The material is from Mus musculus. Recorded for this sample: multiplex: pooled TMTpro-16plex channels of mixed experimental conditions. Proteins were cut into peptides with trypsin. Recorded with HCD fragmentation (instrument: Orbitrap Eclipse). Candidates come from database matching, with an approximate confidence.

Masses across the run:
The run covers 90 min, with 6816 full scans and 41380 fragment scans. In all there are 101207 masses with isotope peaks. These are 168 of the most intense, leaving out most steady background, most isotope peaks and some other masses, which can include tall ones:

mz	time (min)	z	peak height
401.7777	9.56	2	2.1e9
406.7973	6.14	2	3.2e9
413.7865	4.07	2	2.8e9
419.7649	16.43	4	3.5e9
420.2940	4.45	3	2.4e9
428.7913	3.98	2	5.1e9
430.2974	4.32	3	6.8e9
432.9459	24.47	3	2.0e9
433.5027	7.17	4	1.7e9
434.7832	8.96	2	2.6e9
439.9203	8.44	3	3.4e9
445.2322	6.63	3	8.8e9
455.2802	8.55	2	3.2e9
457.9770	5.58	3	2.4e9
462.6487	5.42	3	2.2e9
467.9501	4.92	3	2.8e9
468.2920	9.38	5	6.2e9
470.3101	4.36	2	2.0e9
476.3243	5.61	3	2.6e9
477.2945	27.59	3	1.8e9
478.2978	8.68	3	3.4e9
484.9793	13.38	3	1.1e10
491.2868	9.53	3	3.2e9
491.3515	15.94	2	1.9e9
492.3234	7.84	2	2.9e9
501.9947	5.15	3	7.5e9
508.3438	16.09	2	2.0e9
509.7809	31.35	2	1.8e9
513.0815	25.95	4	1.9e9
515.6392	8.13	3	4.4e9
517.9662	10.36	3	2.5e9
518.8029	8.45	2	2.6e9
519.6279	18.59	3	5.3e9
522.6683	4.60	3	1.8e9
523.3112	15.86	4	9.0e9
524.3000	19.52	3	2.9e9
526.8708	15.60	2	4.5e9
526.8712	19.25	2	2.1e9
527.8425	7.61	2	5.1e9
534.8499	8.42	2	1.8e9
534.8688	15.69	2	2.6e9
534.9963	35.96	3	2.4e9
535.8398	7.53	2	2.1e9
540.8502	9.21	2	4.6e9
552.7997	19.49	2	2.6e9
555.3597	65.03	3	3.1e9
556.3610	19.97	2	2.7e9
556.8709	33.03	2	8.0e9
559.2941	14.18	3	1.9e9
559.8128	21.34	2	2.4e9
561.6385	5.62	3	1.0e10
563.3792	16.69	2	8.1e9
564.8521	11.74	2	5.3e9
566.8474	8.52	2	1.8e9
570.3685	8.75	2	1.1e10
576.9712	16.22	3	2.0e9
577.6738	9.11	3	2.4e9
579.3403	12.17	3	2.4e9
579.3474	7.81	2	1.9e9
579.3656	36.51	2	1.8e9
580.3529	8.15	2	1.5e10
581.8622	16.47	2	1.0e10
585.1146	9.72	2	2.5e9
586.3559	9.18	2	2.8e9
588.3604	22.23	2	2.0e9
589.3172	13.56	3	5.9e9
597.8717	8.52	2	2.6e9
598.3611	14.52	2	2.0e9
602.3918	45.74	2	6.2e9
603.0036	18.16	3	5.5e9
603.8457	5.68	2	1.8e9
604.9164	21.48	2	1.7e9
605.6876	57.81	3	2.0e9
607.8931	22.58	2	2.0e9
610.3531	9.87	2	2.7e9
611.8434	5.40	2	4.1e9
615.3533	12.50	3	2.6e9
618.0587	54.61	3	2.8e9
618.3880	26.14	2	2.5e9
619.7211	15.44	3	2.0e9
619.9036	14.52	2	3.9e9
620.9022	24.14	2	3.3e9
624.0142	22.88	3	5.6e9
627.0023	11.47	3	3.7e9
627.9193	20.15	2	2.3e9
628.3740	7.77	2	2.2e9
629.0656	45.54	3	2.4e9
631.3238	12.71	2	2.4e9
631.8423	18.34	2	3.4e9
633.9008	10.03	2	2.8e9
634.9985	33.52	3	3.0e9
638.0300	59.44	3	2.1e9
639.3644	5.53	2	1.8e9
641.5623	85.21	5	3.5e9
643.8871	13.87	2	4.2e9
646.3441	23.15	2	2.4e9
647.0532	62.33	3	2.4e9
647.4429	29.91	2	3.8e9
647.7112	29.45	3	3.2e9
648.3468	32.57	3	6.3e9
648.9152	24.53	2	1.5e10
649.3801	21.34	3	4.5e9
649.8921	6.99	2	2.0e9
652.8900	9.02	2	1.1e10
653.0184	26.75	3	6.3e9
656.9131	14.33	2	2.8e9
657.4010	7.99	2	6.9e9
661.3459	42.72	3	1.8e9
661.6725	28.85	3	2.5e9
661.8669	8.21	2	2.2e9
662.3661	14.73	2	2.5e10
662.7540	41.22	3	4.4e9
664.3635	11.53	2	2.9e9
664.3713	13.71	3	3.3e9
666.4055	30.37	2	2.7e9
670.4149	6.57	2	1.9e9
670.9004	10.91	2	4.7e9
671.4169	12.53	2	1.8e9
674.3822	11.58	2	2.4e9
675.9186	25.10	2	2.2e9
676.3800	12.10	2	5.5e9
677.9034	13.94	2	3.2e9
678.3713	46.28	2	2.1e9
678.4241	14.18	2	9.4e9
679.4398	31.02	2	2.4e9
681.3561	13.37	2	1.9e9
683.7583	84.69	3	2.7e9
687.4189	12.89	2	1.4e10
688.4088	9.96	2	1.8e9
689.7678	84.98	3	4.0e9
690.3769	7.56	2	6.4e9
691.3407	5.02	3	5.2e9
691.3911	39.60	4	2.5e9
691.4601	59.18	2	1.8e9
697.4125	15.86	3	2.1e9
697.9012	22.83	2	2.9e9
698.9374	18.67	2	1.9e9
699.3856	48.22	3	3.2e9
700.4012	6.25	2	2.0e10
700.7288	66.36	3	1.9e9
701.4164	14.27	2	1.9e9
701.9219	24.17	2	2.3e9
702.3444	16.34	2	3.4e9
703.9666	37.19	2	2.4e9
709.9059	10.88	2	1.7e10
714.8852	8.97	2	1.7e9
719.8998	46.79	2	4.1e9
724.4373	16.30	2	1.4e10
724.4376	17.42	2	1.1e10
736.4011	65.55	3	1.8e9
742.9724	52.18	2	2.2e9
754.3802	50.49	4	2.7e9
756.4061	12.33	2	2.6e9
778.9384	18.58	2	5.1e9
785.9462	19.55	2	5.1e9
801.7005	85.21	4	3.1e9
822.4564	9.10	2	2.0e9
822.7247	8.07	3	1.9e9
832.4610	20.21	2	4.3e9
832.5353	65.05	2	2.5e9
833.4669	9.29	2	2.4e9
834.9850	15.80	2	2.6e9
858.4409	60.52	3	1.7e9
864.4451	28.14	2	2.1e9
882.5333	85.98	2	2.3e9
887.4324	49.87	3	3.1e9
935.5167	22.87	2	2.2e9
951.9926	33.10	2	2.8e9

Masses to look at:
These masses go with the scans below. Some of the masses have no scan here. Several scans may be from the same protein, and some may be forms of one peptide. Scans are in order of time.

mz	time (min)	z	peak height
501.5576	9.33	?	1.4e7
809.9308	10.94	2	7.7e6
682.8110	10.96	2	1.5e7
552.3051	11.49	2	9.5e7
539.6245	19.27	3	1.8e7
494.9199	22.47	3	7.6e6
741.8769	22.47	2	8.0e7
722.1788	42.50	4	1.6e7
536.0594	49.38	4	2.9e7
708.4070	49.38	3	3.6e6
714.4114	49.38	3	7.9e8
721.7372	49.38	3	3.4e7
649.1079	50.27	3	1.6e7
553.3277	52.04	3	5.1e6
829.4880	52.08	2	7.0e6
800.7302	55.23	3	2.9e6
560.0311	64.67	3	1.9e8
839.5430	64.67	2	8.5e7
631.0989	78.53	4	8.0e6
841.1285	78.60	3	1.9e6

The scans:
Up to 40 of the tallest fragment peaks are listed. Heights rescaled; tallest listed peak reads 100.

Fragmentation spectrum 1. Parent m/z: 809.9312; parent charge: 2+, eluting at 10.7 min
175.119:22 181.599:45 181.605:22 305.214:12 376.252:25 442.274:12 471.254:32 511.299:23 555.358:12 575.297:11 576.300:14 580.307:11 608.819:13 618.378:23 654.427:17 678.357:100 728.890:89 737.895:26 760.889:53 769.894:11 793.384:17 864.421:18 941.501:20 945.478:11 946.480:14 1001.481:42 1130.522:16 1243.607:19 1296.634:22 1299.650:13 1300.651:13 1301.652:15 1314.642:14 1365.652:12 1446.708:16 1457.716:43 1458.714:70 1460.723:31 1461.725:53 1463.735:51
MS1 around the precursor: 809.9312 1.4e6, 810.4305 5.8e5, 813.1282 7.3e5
Peak annotations:
y1: 175.119
whole tag: 305.214
b1: 376.252
b6^2: 471.254
b8^2: 580.307
b9^2: 608.819
b3: 618.378
y6: 678.357
y7: 793.384
y8: 864.421
b6: 941.501
y9: 1001.481
y10: 1130.522
y11: 1243.607
Top hit: (tmtpro)-AIEHADFAGVER (very strong)

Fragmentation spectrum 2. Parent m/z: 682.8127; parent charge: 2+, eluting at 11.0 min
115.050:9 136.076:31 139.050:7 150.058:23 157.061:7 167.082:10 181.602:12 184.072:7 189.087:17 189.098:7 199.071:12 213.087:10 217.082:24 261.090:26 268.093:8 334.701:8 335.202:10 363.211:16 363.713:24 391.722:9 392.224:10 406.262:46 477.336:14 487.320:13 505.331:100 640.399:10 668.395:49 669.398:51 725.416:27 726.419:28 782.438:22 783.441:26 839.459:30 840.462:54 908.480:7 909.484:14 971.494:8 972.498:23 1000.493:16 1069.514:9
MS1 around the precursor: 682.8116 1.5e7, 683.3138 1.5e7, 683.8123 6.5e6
Peak annotations:
GG internal: 115.050
Y immonium: 136.076
y1: 150.058
SE-CO internal: 189.087
SE-H2O internal: 199.071
SE internal: 217.082
y2-H2O: 261.090
b1: 406.262
a2: 477.336
b2-H2O: 487.320
b2: 505.331
a3: 640.399
b3: 668.395
b4: 725.416
b5: 782.438
b6: 839.459
Top hit: (tmtpro)-TVYGGGC(cam)SEM (very strong)

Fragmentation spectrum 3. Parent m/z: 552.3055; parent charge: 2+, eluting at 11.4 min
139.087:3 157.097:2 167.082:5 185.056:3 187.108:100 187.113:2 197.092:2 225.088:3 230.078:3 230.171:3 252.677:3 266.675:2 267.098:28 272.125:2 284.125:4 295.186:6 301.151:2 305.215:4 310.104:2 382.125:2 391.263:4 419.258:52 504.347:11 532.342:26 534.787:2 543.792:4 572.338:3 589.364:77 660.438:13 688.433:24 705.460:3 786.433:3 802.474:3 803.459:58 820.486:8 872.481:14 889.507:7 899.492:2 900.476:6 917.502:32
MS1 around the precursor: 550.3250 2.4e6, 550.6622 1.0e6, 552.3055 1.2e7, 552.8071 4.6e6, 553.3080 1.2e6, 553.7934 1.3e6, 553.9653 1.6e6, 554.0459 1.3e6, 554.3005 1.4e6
Peak annotations:
GV internal: 157.097
y2: 187.108
DN internal: 230.078
GVD internal: 272.125
y3-NH3: 284.125
y3: 301.151
whole tag: 305.215
a1: 391.263
b1: 419.258
a2: 504.347
b2: 532.342
precursor-NH3^2: 543.792
b3-NH3: 572.338
b3: 589.364
a4: 660.438
b4: 688.433
b5-NH3: 786.433
b5: 803.459
a6: 889.507
b6-H2O: 899.492
b6-NH3: 900.476
b6: 917.502
Top hit: (tmtpro)-NIGVDNPA (very strong)

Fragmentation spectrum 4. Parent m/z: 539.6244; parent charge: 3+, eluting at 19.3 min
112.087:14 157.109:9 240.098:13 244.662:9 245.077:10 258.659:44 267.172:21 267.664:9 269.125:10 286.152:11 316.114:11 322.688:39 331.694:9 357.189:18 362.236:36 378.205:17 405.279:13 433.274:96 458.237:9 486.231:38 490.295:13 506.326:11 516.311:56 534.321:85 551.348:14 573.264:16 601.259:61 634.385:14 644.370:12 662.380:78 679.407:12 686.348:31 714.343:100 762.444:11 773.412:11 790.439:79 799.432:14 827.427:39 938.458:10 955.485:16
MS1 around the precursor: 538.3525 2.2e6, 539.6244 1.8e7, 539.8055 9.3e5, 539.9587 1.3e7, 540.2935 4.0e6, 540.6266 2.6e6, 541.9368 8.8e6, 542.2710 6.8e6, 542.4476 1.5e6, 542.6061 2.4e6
Peak annotations:
R-NH3 immonium: 112.087
y1-H2O: 157.109
DE internal: 245.077
y2-NH3: 269.125
y2: 286.152
DEA internal: 316.114
y3: 357.189
b1: 362.236
a2: 405.279
b2: 433.274
y4: 486.231
a3: 506.326
b3-H2O: 516.311
b3: 534.321
y5: 601.259
a4: 634.385
b4-H2O: 644.370
b4: 662.380
y6: 714.343
a5: 762.444
b5-NH3: 773.412
b5: 790.439
y7: 827.427
y8-NH3: 938.458
y8: 955.485
Top hit: (tmtpro)-GATQQILDEAE(-h2o)R (moderate)

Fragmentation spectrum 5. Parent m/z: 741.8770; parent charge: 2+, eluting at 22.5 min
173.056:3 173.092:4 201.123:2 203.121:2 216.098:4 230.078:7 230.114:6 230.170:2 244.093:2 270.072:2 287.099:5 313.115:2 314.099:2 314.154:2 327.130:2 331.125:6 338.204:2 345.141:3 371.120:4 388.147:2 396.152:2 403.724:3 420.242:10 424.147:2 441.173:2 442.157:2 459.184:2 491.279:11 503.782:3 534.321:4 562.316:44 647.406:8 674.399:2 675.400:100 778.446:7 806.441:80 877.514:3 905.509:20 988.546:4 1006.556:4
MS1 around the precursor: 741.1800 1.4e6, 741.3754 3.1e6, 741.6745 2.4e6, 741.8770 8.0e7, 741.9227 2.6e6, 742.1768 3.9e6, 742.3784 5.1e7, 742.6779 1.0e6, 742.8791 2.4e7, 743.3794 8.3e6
Peak annotations:
DG internal: 173.056
y2-H2O: 173.092
VT internal: 201.123
TN internal: 216.098
ND internal: 230.078
y3-H2O: 230.114
DGA internal: 244.093
NDG internal: 287.099
TND-H2O internal: 313.115
TND internal: 331.125
y4-H2O: 345.141
TNDG internal: 388.147
b1: 420.242
y5-H2O: 459.184
b2: 491.279
a3: 534.321
b3: 562.316
a4: 647.406
b4: 675.400
a5: 778.446
b5: 806.441
a6: 877.514
b6: 905.509
b7-H2O: 988.546
b7: 1006.556
Top hit: (tmtpro)-DAALMVTNDGAT (very strong)

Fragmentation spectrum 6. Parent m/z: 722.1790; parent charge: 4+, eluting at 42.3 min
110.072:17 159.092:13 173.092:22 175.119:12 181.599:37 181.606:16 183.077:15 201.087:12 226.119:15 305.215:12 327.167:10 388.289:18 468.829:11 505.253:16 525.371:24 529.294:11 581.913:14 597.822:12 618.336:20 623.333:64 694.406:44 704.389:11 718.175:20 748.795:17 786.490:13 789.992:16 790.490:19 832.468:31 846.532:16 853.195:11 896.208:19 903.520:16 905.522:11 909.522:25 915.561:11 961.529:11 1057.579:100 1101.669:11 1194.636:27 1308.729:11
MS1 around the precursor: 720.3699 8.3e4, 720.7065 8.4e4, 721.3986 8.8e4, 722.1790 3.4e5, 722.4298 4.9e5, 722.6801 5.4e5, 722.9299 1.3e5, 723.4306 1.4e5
Peak annotations:
H immonium: 110.072
W immonium: 159.092
a2: 173.092
y1: 175.119
b2-H2O: 183.077
b2: 201.087
PQ internal: 226.119
whole tag: 305.215
PQT internal: 327.167
y4: 505.253
y9^2: 529.294
y10^2: 597.822
y5: 618.336
b9^2: 789.992
b9^2 isotope: 790.490
y7: 832.468
b10^2: 846.532
y9: 1057.579
y10: 1194.636
Top hit: EAESLIAK(tmtpro)K(tmtpro)IHPQTIISGWR (strong)

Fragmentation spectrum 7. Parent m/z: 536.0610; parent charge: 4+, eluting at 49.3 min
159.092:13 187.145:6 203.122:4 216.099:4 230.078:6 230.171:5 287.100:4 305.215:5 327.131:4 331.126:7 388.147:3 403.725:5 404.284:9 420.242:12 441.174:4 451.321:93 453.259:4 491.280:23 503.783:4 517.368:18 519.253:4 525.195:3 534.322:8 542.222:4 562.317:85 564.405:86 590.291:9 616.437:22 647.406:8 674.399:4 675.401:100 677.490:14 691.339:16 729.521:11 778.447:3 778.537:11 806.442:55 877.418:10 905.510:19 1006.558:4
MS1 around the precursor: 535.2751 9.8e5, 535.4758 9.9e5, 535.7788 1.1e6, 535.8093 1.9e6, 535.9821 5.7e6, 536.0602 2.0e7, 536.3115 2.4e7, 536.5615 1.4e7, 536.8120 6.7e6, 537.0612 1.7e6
Relative to scan 5, this peptide measures about 658.48 Da heavier. Recurring here: that scan's b1, b2, b3, b4, b5, b6 and b7.
Peak annotations:
TN internal: 216.099
ND internal: 230.078
NDG internal: 287.100
whole tag: 305.215
TND internal: 331.126
TNDG internal: 388.147
b1: 420.242
y1: 451.321
b2: 491.280
a3: 534.322
b3: 562.317
y2: 564.405
a4: 647.406
b4: 675.401
y3: 677.490
a5: 778.447
y4: 778.537
b5: 806.442
b6: 905.510
b7: 1006.558
Top hit: (tmtpro)-DAALMVTNDGATILK(tmtpro) (very strong)

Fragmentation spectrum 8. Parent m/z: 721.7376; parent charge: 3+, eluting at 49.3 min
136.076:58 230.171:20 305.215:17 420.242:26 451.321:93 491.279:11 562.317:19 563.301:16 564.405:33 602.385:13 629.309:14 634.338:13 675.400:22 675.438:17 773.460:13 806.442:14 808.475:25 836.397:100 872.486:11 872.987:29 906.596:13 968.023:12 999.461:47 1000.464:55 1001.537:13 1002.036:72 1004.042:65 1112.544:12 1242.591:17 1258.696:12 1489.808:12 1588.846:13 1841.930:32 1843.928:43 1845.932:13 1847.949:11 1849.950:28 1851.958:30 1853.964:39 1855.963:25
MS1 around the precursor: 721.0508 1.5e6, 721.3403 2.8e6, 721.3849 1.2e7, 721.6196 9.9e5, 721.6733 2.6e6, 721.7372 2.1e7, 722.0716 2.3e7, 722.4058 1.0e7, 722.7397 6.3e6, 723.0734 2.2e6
Against scan 7, this peptide measures about 21.98 Da heavier. Recurring here: scan 7's b1, b2, b3, b4, b5, y1 and y2.
Peak annotations:
whole tag: 305.215
b1: 420.242
y1: 451.321
b2: 491.279
b3: 562.317
y2: 564.405
b4: 675.400
b5: 806.442
y14^2: 872.486
y6: 906.596
y9: 1258.696
Top hit: (tmtpro)-DAALMVTNDGATILK(tmtpro) with a sodium ion in place of a proton (+21.982 Da); the site is not settled (strong)

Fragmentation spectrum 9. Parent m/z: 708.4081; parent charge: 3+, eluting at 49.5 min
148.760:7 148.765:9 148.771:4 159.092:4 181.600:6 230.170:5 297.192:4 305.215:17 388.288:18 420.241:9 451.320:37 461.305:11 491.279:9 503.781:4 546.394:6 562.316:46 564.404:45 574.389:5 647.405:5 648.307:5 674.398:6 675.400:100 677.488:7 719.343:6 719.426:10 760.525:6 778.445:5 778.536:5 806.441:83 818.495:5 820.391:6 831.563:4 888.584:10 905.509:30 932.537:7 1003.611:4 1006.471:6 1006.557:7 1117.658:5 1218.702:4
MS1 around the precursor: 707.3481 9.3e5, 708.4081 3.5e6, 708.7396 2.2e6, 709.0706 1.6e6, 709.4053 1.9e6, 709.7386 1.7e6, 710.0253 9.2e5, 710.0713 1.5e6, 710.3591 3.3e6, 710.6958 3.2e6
Against scan 7, this peptide measures about 18.01 Da lighter. Shared peaks include scan 7's b3, b4, b5, b6, b7, y1, y2 and y3. Moved by the same mass: that scan's y4 to 760.525.
Peak annotations:
whole tag: 305.215
b1: 420.241
y1: 451.320
b2: 491.279
y2-H2O: 546.394
b3: 562.316
y2: 564.404
a4: 647.405
b4: 675.400
y3: 677.488
y4: 760.525
a5: 778.445
b5: 806.441
y5: 831.563
y6: 888.584
b6: 905.509
y7: 1003.611
b7: 1006.557
y8: 1117.658
y9: 1218.702
Top hit: (tmtpro)-DAALMVTNDGAT(-h2o)ILK(tmtpro) (moderate)

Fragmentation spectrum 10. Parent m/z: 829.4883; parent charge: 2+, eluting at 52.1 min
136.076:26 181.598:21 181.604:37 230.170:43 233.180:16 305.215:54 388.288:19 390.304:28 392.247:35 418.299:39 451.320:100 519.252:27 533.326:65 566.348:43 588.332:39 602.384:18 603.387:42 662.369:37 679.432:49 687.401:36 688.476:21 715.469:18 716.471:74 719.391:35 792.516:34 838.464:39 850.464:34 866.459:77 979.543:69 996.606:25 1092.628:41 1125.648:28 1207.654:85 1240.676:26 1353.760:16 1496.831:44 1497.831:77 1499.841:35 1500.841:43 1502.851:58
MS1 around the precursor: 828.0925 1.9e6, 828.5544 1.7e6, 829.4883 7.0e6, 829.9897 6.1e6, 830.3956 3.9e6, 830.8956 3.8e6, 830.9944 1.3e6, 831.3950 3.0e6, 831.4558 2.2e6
Peak annotations:
whole tag: 305.215
a1: 390.304
b1: 418.299
y1: 451.320
b2: 533.326
y2: 566.348
b3: 662.369
y3: 679.432
b4: 719.391
y4: 792.516
a5: 838.464
b5: 866.459
b6: 979.543
y6: 996.606
b7: 1092.628
y7: 1125.648
b8: 1207.654
y8: 1240.676
Top hit: (tmtpro)-LDEGFLLDK(tmtpro) (very strong)

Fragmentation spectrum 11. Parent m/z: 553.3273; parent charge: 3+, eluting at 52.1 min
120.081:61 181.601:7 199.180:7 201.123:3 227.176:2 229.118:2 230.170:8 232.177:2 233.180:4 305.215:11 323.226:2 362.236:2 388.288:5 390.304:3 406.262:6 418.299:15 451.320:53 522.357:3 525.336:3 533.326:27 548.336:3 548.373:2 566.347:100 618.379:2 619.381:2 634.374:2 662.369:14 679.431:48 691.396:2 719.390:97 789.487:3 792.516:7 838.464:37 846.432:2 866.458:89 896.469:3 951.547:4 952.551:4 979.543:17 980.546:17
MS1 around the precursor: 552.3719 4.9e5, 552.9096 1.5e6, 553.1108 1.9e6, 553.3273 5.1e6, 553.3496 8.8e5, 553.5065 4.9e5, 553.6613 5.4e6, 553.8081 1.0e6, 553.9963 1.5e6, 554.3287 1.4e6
Same neutral mass as scan 10, at another charge and at about the same time. Shared peaks include that scan's b3, b4, b5, b6, y1, y2, y3 and y4.
Peak annotations:
F immonium: 120.081
LL-CO internal: 199.180
LD-CO internal: 201.123
LL internal: 227.176
LD internal: 229.118
whole tag: 305.215
a1: 390.304
b1: 418.299
y1: 451.320
b2: 533.326
y2-H2O: 548.336
y2: 566.347
a3: 634.374
b3: 662.369
y3: 679.431
a4: 691.396
b4: 719.390
y4: 792.516
a5: 838.464
b5: 866.458
a6: 951.547
a6 isotope: 952.551
b6: 979.543
b6 isotope: 980.546
Top hit: (tmtpro)-LDEGFLLDK(tmtpro) (very strong)

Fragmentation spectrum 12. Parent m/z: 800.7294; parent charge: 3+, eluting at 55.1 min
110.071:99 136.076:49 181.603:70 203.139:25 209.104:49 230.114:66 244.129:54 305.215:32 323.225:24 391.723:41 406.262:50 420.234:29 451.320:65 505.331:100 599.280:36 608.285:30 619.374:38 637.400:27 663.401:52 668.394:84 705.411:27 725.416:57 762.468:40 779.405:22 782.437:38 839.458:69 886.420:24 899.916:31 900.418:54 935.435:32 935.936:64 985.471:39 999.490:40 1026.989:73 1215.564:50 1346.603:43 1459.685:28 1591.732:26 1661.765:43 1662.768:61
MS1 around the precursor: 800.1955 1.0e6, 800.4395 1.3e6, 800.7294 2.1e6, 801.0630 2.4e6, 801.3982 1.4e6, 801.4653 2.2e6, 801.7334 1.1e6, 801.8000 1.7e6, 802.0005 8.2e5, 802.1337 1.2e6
Against scan 2, the neutral mass is about 1035.56 Da heavier. Shared peaks include scan 2's b1, b2, b3, b4, b5 and b6.
Peak annotations:
H immonium: 110.071
Y immonium: 136.076
y2: 203.139
AH internal: 209.104
TQ internal: 230.114
whole tag: 305.215
b1: 406.262
b2: 505.331
b3: 668.394
b4: 725.416
b5: 782.437
b6: 839.458
b14^2: 899.916
b14^2 isotope: 900.418
b15^2: 935.435
b15^2 isotope: 935.936
b7: 999.490
b9: 1215.564
b10: 1346.603
b11: 1459.685
b13: 1661.765
b13 isotope: 1662.768
Top hit: (tmtpro)-TVYGGGC(cam)SEMLMAHAVTQLA (very strong)

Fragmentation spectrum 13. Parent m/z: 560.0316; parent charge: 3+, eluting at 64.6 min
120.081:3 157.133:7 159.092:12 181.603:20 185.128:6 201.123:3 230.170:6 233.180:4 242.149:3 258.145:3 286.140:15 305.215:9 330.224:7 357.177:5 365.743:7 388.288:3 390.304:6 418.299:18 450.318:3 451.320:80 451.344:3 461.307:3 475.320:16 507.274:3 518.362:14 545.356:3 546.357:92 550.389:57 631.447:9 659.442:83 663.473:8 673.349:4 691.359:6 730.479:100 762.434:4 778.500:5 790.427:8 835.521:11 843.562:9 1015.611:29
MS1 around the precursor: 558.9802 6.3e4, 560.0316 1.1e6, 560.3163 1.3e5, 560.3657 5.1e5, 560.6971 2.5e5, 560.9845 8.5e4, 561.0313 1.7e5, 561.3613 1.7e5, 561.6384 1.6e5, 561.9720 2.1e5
Peak annotations:
AI-CO internal: 157.133
AI internal: 185.128
GAI internal: 242.149
IGD internal: 286.140
whole tag: 305.215
AIGD internal: 357.177
a1: 390.304
b1: 418.299
y1: 451.320
b2: 475.320
a3: 518.362
b3: 546.357
y2: 550.389
a4: 631.447
b4: 659.442
y3: 663.473
b5: 730.479
y4: 778.500
y5: 835.521
b6: 843.562
b8: 1015.611
Top hit: (tmtpro)-IGAIAIGDLVK(tmtpro) (very strong)

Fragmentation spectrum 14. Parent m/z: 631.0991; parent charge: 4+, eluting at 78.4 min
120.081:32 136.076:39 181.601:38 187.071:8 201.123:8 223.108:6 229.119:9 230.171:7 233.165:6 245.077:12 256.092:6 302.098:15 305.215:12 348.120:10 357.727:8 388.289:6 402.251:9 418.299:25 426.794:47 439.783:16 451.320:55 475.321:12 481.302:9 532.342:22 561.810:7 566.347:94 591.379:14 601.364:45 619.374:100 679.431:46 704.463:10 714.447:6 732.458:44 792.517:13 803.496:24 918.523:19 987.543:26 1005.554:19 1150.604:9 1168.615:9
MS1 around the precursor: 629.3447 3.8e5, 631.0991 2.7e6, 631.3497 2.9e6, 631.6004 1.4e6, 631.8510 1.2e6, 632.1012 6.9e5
Against scan 10, this peptide measures about 863.41 Da heavier. Recurring here: scan 10's b1, y1, y2, y3 and y4.
Peak annotations:
F immonium: 120.081
Y immonium: 136.076
AD internal: 187.071
SL internal: 201.123
LD internal: 229.119
DE internal: 245.077
DEG internal: 302.098
whole tag: 305.215
b1: 418.299
y1: 451.320
b2: 475.321
b3: 532.342
y2: 566.347
a4: 591.379
b4-H2O: 601.364
b4: 619.374
y3: 679.431
a5: 704.463
b5-H2O: 714.447
b5: 732.458
y4: 792.517
b6: 803.496
b7: 918.523
b8-H2O: 987.543
b8: 1005.554
b9-H2O: 1150.604
b9: 1168.615
Top hit: (tmtpro)-LGGSLADSYLDEGFLLDK(tmtpro) (very strong)

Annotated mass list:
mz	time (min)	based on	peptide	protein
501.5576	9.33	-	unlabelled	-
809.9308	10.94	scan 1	(tmtpro)-AIEHADFAGVER	Cct2
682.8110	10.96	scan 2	(tmtpro)-TVYGGGC(cam)SEM	Cct2
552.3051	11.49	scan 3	(tmtpro)-NIGVDNPA	Cct2
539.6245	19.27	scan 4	(tmtpro)-GATQQILDEAE(-h2o)R (uncertain)	Cct2, if the peptide is right
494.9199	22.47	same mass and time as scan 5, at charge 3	(tmtpro)-DAALMVTNDGAT	Cct2
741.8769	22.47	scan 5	(tmtpro)-DAALMVTNDGAT	Cct2
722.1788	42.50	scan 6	EAESLIAK(tmtpro)K(tmtpro)IHPQTIISGWR	Cct2
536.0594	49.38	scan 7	(tmtpro)-DAALMVTNDGATILK(tmtpro)	Cct2
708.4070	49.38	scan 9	(tmtpro)-DAALMVTNDGAT(-h2o)ILK(tmtpro) (uncertain)	Cct2, if the peptide is right
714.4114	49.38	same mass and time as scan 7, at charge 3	(tmtpro)-DAALMVTNDGATILK(tmtpro)	Cct2
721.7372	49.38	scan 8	(tmtpro)-DAALMVTNDGATILK(tmtpro) + a sodium ion in place of a proton (+21.982 Da) (site open)	Cct2
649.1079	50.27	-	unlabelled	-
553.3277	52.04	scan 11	(tmtpro)-LDEGFLLDK(tmtpro)	Cct2
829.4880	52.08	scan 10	(tmtpro)-LDEGFLLDK(tmtpro)	Cct2
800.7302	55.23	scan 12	(tmtpro)-TVYGGGC(cam)SEMLMAHAVTQLA	Cct2
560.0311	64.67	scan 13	(tmtpro)-IGAIAIGDLVK(tmtpro)	Cct2
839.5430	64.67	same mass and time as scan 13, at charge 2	(tmtpro)-IGAIAIGDLVK(tmtpro)	Cct2
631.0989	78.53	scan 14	(tmtpro)-LGGSLADSYLDEGFLLDK(tmtpro)	Cct2
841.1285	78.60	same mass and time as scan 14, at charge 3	(tmtpro)-LGGSLADSYLDEGFLLDK(tmtpro)	Cct2

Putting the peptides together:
- Scans 1, 2, 3, 5, 6, 7, 8, 10, 11, 12, 13 and 14: 10 peptides of T-complex protein 1 subunit beta (Cct2, P80314). These scans cover residues 30-40, 58-80, 112-131, 205-222, 311-322 and 406-425 of its 535 residues. Scans 4 and 9 may belong here too.